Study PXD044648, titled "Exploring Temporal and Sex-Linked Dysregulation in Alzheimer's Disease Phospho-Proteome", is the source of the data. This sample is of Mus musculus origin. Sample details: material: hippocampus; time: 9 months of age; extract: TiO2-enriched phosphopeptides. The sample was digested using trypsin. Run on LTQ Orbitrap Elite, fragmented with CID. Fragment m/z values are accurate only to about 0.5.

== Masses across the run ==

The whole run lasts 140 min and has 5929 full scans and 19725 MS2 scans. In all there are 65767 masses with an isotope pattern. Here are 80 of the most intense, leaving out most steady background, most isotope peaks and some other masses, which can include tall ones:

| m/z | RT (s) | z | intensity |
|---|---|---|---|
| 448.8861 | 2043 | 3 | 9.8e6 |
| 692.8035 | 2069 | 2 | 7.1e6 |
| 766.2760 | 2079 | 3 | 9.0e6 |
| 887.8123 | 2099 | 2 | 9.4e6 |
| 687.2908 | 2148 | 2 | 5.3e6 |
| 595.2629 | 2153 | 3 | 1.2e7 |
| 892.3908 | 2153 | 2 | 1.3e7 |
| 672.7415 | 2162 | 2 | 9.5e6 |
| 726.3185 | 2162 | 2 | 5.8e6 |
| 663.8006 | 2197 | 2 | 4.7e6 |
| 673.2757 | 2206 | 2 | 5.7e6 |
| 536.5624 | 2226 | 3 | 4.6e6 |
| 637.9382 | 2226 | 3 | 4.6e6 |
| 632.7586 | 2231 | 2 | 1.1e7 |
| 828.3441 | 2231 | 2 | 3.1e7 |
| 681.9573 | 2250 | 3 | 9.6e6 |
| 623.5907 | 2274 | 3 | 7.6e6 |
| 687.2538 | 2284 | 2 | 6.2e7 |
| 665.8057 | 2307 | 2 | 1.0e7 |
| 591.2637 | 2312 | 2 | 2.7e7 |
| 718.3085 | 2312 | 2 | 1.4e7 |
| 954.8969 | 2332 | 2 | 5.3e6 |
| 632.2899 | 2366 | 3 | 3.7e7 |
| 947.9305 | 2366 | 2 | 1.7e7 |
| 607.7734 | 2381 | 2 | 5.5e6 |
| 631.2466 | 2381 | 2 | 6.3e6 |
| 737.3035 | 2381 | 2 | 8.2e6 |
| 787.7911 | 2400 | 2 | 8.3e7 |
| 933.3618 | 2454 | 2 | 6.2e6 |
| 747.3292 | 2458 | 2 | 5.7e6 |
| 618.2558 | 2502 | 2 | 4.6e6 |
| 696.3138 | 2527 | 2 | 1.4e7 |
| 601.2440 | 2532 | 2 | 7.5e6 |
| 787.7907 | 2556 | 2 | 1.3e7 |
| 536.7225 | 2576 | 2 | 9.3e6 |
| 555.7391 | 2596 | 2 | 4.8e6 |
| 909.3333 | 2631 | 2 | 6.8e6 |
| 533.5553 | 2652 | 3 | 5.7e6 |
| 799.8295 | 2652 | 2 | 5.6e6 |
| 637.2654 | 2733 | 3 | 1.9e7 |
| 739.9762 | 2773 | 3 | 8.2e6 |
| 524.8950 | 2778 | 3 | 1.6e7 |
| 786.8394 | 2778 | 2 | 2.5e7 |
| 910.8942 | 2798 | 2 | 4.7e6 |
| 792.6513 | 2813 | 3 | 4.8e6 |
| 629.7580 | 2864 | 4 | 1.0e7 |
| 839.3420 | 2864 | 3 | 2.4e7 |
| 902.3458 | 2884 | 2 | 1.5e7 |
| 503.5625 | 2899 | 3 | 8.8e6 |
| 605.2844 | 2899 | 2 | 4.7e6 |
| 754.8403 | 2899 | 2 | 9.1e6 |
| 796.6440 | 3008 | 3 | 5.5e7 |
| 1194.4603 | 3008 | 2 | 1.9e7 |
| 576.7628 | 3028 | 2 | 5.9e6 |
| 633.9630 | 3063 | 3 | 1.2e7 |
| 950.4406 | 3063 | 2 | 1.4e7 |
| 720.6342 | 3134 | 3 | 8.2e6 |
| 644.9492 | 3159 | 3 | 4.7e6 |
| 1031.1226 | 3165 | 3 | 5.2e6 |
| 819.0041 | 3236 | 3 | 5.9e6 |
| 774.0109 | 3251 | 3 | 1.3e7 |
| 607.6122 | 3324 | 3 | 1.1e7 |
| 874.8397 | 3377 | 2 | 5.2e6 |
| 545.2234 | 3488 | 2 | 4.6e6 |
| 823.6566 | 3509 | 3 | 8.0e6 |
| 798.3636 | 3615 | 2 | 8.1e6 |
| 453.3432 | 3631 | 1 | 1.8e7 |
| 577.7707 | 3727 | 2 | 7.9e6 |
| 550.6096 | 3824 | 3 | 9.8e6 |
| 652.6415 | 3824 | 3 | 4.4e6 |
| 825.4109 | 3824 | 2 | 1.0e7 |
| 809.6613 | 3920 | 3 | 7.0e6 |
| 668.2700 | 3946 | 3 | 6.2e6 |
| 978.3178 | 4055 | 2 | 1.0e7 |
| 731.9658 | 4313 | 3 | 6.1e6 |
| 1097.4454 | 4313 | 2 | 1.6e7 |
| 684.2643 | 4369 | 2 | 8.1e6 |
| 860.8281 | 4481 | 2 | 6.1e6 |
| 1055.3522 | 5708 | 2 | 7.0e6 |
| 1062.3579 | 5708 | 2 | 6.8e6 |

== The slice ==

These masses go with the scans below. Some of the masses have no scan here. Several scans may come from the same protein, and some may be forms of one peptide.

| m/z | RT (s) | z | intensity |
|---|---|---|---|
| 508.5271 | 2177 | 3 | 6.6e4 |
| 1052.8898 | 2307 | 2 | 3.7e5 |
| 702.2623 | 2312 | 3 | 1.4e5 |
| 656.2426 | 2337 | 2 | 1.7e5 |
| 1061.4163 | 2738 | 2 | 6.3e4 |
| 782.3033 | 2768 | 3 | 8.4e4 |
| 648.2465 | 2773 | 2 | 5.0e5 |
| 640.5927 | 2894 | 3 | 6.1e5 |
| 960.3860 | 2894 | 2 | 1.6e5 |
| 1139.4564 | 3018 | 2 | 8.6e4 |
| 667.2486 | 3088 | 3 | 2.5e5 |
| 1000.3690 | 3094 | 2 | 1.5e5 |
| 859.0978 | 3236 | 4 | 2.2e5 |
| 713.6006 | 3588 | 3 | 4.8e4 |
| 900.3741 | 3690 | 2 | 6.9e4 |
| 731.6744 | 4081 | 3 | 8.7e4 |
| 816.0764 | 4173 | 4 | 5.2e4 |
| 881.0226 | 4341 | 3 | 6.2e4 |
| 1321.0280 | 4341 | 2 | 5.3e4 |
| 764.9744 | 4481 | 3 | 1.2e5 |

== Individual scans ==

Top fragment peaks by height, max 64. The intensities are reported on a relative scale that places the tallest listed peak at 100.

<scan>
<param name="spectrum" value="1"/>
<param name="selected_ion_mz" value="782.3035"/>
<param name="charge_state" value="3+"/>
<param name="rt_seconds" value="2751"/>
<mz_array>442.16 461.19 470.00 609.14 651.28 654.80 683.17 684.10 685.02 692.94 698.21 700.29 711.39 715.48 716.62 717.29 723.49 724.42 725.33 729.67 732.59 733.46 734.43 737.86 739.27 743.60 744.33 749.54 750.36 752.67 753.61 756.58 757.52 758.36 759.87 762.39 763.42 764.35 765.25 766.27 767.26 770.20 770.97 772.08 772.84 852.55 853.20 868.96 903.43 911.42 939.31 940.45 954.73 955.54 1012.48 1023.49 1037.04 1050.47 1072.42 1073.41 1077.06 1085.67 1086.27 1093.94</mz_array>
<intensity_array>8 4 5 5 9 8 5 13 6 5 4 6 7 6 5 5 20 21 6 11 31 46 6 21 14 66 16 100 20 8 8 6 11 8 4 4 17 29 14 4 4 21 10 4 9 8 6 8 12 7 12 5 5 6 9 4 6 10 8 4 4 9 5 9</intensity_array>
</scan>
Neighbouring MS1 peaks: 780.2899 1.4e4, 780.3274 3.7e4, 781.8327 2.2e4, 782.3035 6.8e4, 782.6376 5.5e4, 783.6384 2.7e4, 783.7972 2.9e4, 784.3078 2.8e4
Top hit: RASYDS(ph)VEDSSESENS(ph)PVAR, 30%; or RAS(ph)YDSVEDSSESENS(ph)PVAR, 25%; or RASYDSVEDS(ph)SESENS(ph)PVAR, 15%; or RASYDSVEDSS(ph)ESENS(ph)PVAR, 15%; or none of these, 15%
From: Protein piccolo (Pclo, Q9QYX7)
Peak identities, taking the likeliest candidate:
442.16 y4
609.14 y5
654.80 b12-H3PO4 2+
698.21 b13-H3PO4 2+
723.49 y6
743.60 y13 2+
749.54 prec-H3PO4 3+
852.55 y7
868.96 b15 2+
903.43 b16-H3PO4 2+
939.31 y8
940.45 y8 isotope
1037.04 b19-H3PO4 2+

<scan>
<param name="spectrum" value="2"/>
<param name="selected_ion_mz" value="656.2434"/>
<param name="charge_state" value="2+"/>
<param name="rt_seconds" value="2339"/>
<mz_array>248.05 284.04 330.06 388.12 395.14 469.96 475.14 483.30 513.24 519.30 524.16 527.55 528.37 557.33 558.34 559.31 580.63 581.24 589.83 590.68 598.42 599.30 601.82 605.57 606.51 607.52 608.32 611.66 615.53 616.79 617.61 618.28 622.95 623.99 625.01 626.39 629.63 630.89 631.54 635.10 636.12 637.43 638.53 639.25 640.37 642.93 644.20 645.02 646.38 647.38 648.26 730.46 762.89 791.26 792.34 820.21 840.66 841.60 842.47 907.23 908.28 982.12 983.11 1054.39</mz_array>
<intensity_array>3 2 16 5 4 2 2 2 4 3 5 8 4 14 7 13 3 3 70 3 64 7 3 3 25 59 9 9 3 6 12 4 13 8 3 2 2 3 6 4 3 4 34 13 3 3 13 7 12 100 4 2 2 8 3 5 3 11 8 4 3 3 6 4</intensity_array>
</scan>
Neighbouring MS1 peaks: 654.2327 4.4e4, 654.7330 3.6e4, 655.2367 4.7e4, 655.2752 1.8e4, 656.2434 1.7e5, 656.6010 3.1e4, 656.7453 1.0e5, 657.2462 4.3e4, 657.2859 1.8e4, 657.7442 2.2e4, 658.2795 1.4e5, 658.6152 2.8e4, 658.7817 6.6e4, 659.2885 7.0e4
Top hit: QEFSS(ph)EEM(ox)TK, 98%
From: Vascular cell adhesion protein 1 (Vcam1, P29533)
Peak identities:
248.05 y2
388.12 b3-NH3
395.14 y3
475.14 b4-NH3
524.16 y4
527.55 y8 2+
607.52 prec-H3PO4 2+
647.38 prec-H2O 2+
820.21 y6
907.23 y7
1054.39 y8

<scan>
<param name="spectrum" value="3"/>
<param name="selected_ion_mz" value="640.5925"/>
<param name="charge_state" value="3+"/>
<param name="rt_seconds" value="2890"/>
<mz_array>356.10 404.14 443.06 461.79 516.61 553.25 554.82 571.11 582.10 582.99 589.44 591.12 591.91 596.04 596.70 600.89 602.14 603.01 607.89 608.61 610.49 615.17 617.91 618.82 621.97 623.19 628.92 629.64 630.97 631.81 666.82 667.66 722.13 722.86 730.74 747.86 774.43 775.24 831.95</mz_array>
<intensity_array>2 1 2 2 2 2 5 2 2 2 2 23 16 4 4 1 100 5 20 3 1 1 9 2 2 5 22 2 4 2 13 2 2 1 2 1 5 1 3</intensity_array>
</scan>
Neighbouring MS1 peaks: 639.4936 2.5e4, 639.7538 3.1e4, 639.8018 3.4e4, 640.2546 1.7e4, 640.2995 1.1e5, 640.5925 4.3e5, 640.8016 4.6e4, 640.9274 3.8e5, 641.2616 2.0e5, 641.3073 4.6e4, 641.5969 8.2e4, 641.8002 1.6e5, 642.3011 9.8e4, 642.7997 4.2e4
Top hit: QEDSQGS(ph)GEDEDFIRK, 99%
From: Protein piccolo (Pclo, Q9QYX7)
Peak identities:
554.82 y9 2+
607.89 prec-H3PO4 3+
617.91 y11-H3PO4 2+
666.82 y11 2+
774.43 y13 2+
831.95 y14 2+

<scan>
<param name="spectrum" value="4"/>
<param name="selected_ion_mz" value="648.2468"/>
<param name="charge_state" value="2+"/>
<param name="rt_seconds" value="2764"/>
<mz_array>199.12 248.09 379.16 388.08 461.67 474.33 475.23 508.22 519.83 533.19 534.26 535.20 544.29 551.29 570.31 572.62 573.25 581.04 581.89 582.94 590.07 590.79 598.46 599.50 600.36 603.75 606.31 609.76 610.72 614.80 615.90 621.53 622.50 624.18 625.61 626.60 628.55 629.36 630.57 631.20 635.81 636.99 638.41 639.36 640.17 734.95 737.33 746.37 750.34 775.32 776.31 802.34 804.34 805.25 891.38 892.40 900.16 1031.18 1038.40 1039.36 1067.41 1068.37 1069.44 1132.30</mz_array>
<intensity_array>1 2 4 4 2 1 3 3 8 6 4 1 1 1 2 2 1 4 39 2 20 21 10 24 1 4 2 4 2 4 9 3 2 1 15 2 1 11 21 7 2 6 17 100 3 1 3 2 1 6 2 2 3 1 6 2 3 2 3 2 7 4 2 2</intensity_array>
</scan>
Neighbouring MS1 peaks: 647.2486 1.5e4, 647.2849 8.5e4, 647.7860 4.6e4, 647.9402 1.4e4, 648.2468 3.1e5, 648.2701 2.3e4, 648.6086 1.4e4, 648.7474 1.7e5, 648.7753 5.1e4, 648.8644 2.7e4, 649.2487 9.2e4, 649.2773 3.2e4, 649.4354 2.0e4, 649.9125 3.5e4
Relative to scan 2, the neutral mass is about 15.99 Da lighter. Shared peaks include that scan's y2. Shifted by that mass: scan 2's y3 to 379.16, y4 to 508.22, y6 to 804.34, y7 to 891.38, y8 to 1038.40.
Top hit: QEFSS(ph)EEMTK, 80%; or QEFS(ph)SEEMTK, 15%
From: Vascular cell adhesion protein 1 (Vcam1, P29533)
Peak identities, taking the likeliest candidate:
248.09 y2
379.16 y3
388.08 b3-NH3
475.23 b4-NH3
508.22 y4
519.83 y8 2+
599.50 prec-H3PO4 2+
631.20 a5
639.36 prec-H2O 2+
804.34 y6
805.25 y6 isotope
891.38 y7
892.40 y7 isotope
900.16 b7-NH3
1031.18 b8-NH3
1038.40 y8
1039.36 y8 isotope

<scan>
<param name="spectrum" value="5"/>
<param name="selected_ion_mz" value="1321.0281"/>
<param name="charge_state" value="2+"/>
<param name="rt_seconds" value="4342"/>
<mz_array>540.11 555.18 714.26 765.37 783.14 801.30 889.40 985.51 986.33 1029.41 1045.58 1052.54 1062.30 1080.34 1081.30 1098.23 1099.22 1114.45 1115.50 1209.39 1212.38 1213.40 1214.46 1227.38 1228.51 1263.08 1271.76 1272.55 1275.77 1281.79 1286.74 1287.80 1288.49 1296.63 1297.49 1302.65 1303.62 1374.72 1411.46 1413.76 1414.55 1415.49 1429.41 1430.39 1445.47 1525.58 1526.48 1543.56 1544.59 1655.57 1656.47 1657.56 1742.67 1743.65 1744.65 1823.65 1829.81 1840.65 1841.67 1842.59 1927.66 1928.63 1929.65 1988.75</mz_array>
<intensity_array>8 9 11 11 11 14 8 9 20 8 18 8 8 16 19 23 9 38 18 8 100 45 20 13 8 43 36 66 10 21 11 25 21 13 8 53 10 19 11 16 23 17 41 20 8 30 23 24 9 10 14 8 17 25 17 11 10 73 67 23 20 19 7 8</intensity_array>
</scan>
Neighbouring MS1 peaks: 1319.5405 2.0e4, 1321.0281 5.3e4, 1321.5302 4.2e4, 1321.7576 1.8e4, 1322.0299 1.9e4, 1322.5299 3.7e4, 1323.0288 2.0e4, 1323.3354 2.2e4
Top hit: SSC(cam)SEYSPSIESDPEGFEIS(ph)PEK, 99%
From: Protein piccolo (Pclo, Q9QYX7)
Peak identities:
540.11 y4
555.18 y5-H3PO4
714.26 b6
783.14 b7-H2O
801.30 b7
986.33 y8
1080.34 b10-H2O
1081.30 b10-NH3
1098.23 b10 or y9-NH3
1114.45 y10-H3PO4
1115.50 y10-H3PO4 isotope
1209.39 b11-H2O
1212.38 y10
1213.40 y10 isotope
1227.38 b11
1228.51 b11 isotope
1271.76 prec-H3PO4 2+
1411.46 b13-H2O
1414.55 y12
1415.49 y12 isotope
1429.41 b13
1430.39 b13 isotope
1445.47 y13-H3PO4
1525.58 y13-H2O
1543.56 y13
1544.59 y13 isotope
1655.57 b15
1656.47 y14
1657.56 y14 isotope
1742.67 y16-H3PO4
1743.65 y15
1744.65 y15 isotope
1823.65 y16-NH3
1829.81 y17-H3PO4
1840.65 y16
1841.67 y16 isotope
1927.66 y17
1928.63 y17 isotope
1988.75 b18

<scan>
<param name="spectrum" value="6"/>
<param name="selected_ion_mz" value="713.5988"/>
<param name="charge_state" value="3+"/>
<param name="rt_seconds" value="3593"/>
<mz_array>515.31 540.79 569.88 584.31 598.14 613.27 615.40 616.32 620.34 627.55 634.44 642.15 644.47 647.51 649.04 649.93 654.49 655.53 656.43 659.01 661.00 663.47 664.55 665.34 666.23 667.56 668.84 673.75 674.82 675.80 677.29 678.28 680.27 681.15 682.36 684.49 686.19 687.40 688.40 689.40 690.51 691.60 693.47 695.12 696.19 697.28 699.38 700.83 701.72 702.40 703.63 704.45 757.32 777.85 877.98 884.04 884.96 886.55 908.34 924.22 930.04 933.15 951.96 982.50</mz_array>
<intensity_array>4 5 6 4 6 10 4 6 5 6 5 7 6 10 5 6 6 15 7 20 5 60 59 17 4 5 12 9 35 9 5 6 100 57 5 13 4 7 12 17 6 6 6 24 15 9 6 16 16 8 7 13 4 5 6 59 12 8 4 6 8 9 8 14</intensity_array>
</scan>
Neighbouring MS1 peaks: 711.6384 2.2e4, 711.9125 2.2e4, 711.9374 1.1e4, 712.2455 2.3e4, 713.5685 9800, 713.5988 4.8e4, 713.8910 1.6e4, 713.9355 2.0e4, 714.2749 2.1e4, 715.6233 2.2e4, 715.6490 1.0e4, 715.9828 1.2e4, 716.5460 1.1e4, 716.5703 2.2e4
Top hit: ESDS(ph)AEGDETES(ph)PEQLVR selected as M+1, 15%; or ES(ph)DSAEGDETES(ph)PEQLVR selected as M+1, 10%; or none of these, 75%
From: DENN domain-containing protein 1A (Dennd1a, Q8K382), if the peptide is right
Peak identities, taking the likeliest candidate:
515.31 y4
644.47 y5
680.27 prec-H3PO4 3+
884.04 b16-H3PO4 2+
908.34 y7
982.50 b17 2+

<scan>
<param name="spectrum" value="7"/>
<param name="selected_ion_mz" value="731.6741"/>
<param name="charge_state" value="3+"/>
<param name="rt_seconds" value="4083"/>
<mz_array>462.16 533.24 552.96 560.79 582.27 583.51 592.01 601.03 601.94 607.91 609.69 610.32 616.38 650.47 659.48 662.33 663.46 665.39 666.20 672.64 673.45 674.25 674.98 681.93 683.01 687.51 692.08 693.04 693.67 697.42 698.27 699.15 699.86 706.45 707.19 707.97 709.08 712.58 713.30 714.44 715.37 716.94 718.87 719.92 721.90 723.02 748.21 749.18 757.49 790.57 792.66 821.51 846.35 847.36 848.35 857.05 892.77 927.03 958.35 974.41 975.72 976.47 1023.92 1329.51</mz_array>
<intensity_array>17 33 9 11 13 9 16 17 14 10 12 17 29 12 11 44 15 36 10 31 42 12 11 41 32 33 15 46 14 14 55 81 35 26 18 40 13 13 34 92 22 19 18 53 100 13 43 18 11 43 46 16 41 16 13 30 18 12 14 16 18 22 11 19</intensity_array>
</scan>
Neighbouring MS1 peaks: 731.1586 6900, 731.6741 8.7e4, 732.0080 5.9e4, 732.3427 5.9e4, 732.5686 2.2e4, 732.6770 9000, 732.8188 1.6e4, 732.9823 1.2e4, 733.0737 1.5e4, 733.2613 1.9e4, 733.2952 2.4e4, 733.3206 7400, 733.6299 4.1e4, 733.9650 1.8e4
Top hit: ELS(ph)AERPLNEQIAEAEADK, 99%
From: Secretogranin-3 (Scg3, P47867)
Peak identities:
462.16 y4
533.24 y5
610.32 b5 or b10 2+
662.33 y6
663.46 y6 isotope
681.93 b12-H3PO4 2+
699.15 prec-H3PO4 3+
714.44 y13 2+
757.49 b13-H2O 2+
792.66 y14 2+
846.35 y8
847.36 y8 isotope
857.05 y15 2+
892.77 y16 2+
927.03 y17-H3PO4 2+
974.41 y9
976.47 b8

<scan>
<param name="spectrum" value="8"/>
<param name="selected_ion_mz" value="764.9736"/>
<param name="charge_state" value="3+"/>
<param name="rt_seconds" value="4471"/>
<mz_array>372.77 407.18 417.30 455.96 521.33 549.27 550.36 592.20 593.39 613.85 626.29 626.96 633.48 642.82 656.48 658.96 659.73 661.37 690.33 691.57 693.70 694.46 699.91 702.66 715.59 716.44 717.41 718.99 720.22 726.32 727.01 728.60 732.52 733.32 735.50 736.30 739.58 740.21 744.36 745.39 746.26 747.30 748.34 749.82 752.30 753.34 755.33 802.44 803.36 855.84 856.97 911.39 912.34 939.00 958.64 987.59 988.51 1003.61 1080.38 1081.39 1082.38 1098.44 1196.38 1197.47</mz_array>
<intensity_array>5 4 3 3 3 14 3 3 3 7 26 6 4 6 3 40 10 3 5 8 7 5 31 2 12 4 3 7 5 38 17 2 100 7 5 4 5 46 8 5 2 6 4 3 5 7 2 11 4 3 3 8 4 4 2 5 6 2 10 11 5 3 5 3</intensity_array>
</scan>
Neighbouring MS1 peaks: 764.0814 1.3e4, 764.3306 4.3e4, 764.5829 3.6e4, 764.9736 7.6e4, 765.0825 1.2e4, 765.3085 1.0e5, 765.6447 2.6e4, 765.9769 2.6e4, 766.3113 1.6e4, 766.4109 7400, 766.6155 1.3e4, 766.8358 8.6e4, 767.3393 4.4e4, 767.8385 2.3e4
Top hit: T(ph)PPSNLS(ph)PIEDAS(ph)PTEELR, 60%; or TPPS(ph)NLS(ph)PIEDAS(ph)PTEELR, 25%; or none of these, 15%
From: Protein piccolo (Pclo, Q9QYX7) (or a close relative)
Peak identities, taking the likeliest candidate:
417.30 y3
549.27 y9 2+ or a5
613.85 y10 2+
642.82 b12-H3PO4 2+
690.33 b6
718.99 y12 2+
726.32 b13-H3PO4 2+
732.52 prec-H3PO4 3+
744.36 y6
745.39 y6 isotope
753.34 y13-H3PO4 2+
802.44 y13 2+
911.39 y7
912.34 y7 isotope
1080.38 y9-NH3
1098.44 b10-H3PO4
1196.38 b10
1197.47 b10 isotope

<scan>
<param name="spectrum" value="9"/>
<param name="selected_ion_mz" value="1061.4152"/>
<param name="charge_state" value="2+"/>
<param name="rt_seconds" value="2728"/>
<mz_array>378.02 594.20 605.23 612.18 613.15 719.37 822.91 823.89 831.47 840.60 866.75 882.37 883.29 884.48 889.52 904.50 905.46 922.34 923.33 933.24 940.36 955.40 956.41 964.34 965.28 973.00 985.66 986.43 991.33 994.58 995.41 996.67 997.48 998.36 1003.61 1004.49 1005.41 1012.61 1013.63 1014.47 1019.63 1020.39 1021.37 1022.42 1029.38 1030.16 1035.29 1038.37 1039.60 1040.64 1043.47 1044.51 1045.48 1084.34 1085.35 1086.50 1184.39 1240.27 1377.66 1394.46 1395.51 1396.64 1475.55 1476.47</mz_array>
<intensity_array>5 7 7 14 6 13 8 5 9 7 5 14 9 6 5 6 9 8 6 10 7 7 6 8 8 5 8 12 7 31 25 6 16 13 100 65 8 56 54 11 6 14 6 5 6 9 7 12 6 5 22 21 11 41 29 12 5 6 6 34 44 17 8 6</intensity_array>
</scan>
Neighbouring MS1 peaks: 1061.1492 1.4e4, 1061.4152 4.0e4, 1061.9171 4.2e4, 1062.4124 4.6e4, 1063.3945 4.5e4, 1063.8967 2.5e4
Top hit: EGASSS(ph)EPNVSDYNSDNAAK, 45%; or EGASS(ph)SEPNVSDYNSDNAAK, 35%; or EGAS(ph)SSEPNVSDYNSDNAAK, 10%
From: Diacylglycerol kinase gamma (Dgkg, Q91WG7)
Peak identities, taking the likeliest candidate:
605.23 y6
719.37 y7
840.60 y16-H3PO4 2+
882.37 y8
883.29 y8 isotope
889.52 y16 2+
922.34 b9-NH3
923.33 b9-NH3 isotope
933.24 y17 2+
940.36 b10-H3PO4
997.48 y9
998.36 y9 isotope
1012.61 prec-H3PO4 2+
1020.39 b10-H2O
1038.37 b10
1084.34 y10
1085.35 y10 isotope
1240.27 b12
1377.66 y13-NH3
1394.46 y13

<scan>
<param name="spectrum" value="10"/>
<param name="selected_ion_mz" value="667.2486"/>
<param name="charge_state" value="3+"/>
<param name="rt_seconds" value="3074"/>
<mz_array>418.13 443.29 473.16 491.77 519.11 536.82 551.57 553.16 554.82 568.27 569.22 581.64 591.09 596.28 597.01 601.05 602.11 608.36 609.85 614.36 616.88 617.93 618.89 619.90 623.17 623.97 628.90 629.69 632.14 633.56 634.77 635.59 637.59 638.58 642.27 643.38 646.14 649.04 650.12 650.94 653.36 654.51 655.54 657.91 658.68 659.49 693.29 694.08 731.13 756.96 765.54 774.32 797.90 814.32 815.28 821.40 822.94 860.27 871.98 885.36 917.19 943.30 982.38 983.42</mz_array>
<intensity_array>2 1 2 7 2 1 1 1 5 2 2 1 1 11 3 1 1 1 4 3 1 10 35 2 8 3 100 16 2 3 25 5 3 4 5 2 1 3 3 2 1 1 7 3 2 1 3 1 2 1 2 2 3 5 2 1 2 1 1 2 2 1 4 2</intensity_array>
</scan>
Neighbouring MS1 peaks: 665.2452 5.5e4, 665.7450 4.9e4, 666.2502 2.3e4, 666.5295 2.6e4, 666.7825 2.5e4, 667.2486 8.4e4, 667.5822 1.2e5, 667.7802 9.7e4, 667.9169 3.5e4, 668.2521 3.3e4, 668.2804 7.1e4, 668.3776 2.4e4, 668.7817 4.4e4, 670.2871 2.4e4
Top hit: QEDS(ph)QGS(ph)GEDEDFIRK, 90%
From: Protein piccolo (Pclo, Q9QYX7)
Peak identities:
554.82 y9 2+
617.93 y11-H3PO4 2+
634.77 prec-H3PO4 3+
650.12 b5-H2O
650.94 b5-H2O isotope
814.32 y13 2+

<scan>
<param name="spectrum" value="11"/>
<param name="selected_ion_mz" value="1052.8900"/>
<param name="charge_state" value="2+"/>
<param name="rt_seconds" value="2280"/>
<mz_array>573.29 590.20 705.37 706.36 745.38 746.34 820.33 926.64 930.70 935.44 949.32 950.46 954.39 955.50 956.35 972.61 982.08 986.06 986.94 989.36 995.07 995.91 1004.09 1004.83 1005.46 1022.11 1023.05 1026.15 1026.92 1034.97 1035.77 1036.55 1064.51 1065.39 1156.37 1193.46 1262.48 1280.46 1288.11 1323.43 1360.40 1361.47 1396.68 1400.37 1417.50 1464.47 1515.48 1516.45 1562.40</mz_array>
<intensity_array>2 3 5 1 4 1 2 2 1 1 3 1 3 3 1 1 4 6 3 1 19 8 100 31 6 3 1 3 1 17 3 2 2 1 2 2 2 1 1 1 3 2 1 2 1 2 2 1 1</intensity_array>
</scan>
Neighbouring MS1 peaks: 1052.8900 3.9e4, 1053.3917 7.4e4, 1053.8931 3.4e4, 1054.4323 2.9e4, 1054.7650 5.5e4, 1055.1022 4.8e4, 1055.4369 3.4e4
Top hit: PGVTSTSDS(ph)EDEDDQEGEK, 90%; or PGVTSTS(ph)DSEDEDDQEGEK, 5%
From: PC4 and SFRS1-interacting protein (Psip1, Q99JF8)
Peak identities, taking the likeliest candidate:
590.20 y5
705.37 y6
706.36 y6 isotope
745.38 b8
746.34 b8 isotope
820.33 y7
949.32 y8
950.46 y8 isotope
1004.09 prec-H3PO4 2+
1004.83 y18 2+
1064.51 y9
1065.39 y9 isotope
1156.37 b11
1262.48 y11-H3PO4
1360.40 y11
1361.47 y11 isotope
1417.50 b14-H3PO4
1464.47 y13-H3PO4
1515.48 b14
1516.45 b14 isotope

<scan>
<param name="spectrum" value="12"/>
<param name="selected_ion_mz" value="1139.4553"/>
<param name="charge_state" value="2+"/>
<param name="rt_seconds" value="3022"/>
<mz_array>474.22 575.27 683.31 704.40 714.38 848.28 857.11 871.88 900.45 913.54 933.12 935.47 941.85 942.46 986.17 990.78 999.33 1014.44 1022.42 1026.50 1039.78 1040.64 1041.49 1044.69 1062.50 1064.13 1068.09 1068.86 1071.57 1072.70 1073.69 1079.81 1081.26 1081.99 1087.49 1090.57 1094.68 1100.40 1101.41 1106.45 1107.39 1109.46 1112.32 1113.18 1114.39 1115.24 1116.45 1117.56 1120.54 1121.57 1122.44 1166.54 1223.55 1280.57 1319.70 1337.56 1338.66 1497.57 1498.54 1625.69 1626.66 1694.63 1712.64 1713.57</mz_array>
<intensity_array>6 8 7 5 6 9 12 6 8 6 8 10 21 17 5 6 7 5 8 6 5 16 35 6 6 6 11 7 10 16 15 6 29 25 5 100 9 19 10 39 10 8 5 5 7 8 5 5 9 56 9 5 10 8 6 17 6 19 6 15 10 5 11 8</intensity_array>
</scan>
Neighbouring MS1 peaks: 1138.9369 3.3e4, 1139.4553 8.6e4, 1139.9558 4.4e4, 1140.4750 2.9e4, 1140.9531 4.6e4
Top hit: S(ph)LDGLSGAC(cam)GGGGSSSSGETGAGGGR, 95%
From: BLOC-1-related complex subunit 6 (Borcs6, Q9D6W8)
Peak identities:
474.22 y6
575.27 y7
683.31 b8-H3PO4
704.40 y8
848.28 y10
857.11 y21 2+
900.45 b10-H3PO4
913.54 y22 2+
935.47 y11
941.85 y23 2+
999.33 y24 2+
1014.44 b12-H3PO4
1022.42 y12
1071.57 b13-H3PO4
1090.57 prec-H3PO4 2+
1109.46 y13
1112.32 b12
1166.54 y14
1223.55 y15
1280.57 y16
1337.56 y17
1338.66 y17 isotope
1497.57 y18
1498.54 y18 isotope
1625.69 y20
1626.66 y20 isotope
1694.63 y21-H2O
1712.64 y21
1713.57 y21 isotope

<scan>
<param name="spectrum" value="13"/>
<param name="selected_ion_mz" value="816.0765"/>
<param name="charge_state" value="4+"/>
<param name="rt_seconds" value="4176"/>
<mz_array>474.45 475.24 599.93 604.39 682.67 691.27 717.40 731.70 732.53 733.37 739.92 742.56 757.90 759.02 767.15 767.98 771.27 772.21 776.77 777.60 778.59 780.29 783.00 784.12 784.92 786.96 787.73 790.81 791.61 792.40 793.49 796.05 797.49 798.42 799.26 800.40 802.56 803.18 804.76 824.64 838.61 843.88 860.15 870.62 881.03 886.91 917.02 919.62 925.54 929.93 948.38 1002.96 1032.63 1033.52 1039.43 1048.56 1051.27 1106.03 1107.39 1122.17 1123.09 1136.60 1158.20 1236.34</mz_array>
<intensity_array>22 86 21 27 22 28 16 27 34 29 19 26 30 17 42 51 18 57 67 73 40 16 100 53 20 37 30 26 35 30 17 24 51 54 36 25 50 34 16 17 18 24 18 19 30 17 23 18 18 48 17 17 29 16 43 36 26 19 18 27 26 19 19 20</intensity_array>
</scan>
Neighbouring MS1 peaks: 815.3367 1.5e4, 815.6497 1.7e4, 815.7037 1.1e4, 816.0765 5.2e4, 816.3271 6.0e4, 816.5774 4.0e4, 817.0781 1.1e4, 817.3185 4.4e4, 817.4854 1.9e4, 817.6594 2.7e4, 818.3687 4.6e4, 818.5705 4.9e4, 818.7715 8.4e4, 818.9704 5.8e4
Top hit: EGTQQASEGYFS(ph)QSQEEEFAQSEEPC(cam)AK, 40%; or EGTQQASEGYFSQS(ph)QEEEFAQSEEPC(cam)AK, 15%; or EGTQQAS(ph)EGYFSQSQEEEFAQSEEPC(cam)AK, 10%; or EGTQQASEGY(ph)FSQSQEEEFAQSEEPC(cam)AK, 10%; or none of these, 25%
From: a variant or close relative of Drebrin (Dbn1, Q9QXS6), if the peptide is right
Peak identities, taking the likeliest candidate:
475.24 y4
604.39 y5
777.60 y13 2+
790.81 b14 2+
791.61 prec-H3PO4 4+
870.62 b16-H3PO4 2+
919.62 b16 2+
948.38 y8
1032.63 y17 2+
1039.43 b18-H2O 2+
1048.56 b18 2+
1051.27 b10
1106.03 y18 2+
1122.17 b19 2+

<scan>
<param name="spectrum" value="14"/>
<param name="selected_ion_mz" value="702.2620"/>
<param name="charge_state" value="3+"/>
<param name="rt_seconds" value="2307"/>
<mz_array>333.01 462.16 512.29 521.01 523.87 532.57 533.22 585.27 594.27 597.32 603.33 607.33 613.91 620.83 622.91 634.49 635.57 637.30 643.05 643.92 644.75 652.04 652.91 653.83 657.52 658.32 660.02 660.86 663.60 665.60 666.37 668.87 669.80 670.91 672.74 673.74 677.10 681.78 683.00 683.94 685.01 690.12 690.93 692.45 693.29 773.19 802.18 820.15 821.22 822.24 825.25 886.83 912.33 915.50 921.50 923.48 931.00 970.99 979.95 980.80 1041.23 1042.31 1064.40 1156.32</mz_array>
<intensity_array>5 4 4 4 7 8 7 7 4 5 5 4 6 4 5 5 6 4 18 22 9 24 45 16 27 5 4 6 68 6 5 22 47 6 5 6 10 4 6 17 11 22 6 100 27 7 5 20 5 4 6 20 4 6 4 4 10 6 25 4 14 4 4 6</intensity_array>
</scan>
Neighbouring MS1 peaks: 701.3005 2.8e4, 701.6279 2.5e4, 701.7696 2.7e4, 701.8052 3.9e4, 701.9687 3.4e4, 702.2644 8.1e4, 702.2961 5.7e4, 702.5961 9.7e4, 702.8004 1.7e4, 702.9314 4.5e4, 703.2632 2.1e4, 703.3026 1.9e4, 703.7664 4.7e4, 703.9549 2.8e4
Top hit: PGVTS(ph)TSDSEDEDDQEGEK, 40%; or PGVT(ph)STSDSEDEDDQEGEK, 25%; or PGVTST(ph)SDSEDEDDQEGEK, 10%; or PGVTSTS(ph)DSEDEDDQEGEK, 10%
From: PC4 and SFRS1-interacting protein (Psip1, Q99JF8)
Peak identities, taking the likeliest candidate:
462.16 y4
594.27 b12-H3PO4 2+
597.32 y10 2+
643.05 b12 2+
652.04 b13-H3PO4 2+
669.80 prec-H3PO4 3+
820.15 y7
821.22 y7 isotope
825.25 b8
886.83 b16 2+
912.33 b9
915.50 b17 2+
931.00 b18-H3PO4 2+
979.95 b18 2+
1041.23 b10
1042.31 b10 isotope
1064.40 y9
1156.32 b11

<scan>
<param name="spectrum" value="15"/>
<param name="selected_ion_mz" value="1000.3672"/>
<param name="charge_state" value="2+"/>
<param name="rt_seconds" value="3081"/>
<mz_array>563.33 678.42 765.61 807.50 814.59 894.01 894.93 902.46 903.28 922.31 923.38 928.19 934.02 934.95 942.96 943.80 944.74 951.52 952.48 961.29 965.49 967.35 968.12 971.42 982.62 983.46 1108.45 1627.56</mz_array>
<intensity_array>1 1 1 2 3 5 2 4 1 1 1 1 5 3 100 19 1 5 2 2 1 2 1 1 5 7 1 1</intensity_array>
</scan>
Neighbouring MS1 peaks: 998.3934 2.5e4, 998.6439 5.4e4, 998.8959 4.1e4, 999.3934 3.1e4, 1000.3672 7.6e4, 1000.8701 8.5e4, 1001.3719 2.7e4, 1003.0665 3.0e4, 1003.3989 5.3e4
Top hit: QEDS(ph)QGS(ph)GEDEDFIRK, 90%
From: Protein piccolo (Pclo, Q9QYX7)
Peak identities:
563.33 y4
678.42 y5
807.50 y6
814.59 y13 2+

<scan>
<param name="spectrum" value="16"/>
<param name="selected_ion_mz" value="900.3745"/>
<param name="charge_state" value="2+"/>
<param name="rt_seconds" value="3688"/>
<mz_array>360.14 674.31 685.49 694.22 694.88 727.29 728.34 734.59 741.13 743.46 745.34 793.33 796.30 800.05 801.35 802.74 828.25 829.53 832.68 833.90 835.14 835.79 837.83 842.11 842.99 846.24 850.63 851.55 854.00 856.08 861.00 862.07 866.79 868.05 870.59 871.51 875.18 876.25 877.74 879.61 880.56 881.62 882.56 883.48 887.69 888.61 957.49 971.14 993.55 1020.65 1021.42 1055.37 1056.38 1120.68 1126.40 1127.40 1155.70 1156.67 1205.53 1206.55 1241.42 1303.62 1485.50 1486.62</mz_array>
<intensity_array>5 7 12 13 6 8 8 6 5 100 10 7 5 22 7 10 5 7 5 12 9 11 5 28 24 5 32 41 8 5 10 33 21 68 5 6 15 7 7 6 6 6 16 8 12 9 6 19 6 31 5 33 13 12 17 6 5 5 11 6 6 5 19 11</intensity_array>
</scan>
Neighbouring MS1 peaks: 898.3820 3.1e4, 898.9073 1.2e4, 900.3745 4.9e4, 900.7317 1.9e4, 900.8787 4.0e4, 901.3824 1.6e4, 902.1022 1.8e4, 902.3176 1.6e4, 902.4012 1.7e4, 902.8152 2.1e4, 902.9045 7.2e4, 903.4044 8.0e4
Top hit: NSLPFDAPDSS(ph)QEGQK, 50%; or NSLPFDAPDS(ph)SQEGQK, 45%
From: Hyccin 2 (Hycc2, Q8C729)
Peak identities, taking the likeliest candidate:
674.31 b6
694.22 y13-H3PO4 2+
727.29 b7-H2O
728.34 b7-NH3
743.46 y13 2+
745.34 b7 or y7-H3PO4
800.05 y14 2+
851.55 prec-H3PO4 2+
1055.37 y9
1056.38 y9 isotope
1126.40 y10
1127.40 y10 isotope
1485.50 y13
1486.62 y13 isotope

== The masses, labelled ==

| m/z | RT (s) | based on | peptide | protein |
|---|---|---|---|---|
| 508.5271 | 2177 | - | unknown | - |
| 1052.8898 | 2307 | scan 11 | PGVTSTSDS(ph)EDEDDQEGEK (site uncertain) | Psip1 |
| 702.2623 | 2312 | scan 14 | PGVTS(ph)TSDSEDEDDQEGEK (site uncertain) | Psip1 |
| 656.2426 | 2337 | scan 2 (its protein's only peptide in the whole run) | QEFSS(ph)EEM(ox)TK | Vcam1 (rests on one peptide) |
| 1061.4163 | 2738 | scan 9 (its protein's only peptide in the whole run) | EGASSS(ph)EPNVSDYNSDNAAK (site uncertain) | Dgkg (rests on one peptide) |
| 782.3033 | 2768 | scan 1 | RASYDS(ph)VEDSSESENS(ph)PVAR (site uncertain) | Pclo |
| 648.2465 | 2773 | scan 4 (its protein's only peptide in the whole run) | QEFSS(ph)EEMTK (site uncertain) | Vcam1 (rests on one peptide) |
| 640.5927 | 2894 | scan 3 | QEDSQGS(ph)GEDEDFIRK | Pclo |
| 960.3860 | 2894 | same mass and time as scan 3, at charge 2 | QEDSQGS(ph)GEDEDFIRK | Pclo |
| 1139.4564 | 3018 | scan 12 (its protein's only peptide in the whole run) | S(ph)LDGLSGAC(cam)GGGGSSSSGETGAGGGR | Borcs6 (rests on one peptide) |
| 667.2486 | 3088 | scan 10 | QEDS(ph)QGS(ph)GEDEDFIRK | Pclo |
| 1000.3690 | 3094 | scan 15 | QEDS(ph)QGS(ph)GEDEDFIRK | Pclo |
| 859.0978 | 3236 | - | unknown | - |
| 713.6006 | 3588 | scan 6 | ESDS(ph)AEGDETES(ph)PEQLVR selected as M+1 (only a guess) | Dennd1a, if the peptide is right |
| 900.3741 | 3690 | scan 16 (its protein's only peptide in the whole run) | NSLPFDAPDSS(ph)QEGQK (site uncertain) | Hycc2 (rests on one peptide) |
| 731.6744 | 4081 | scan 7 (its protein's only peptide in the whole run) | ELS(ph)AERPLNEQIAEAEADK | Scg3 (rests on one peptide) |
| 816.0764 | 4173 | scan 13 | EGTQQASEGYFS(ph)QSQEEEFAQSEEPC(cam)AK (only a guess) | a variant or close relative of Dbn1, if the peptide is right |
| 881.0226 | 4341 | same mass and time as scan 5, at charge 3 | SSC(cam)SEYSPSIESDPEGFEIS(ph)PEK | Pclo |
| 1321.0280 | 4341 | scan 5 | SSC(cam)SEYSPSIESDPEGFEIS(ph)PEK | Pclo |
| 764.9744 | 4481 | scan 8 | T(ph)PPSNLS(ph)PIEDAS(ph)PTEELR (site uncertain) | Pclo (or a close relative) |

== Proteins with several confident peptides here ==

- Scans 1, 3, 5, 8, 10 and 15: 4 peptides of Protein piccolo (Pclo, Q9QYX7). These scans cover residues 1442-1461, 1478-1493, 1760-1778 and 1789-1811 of its 5068 residues. 1 of the peptides could also come from a close relative.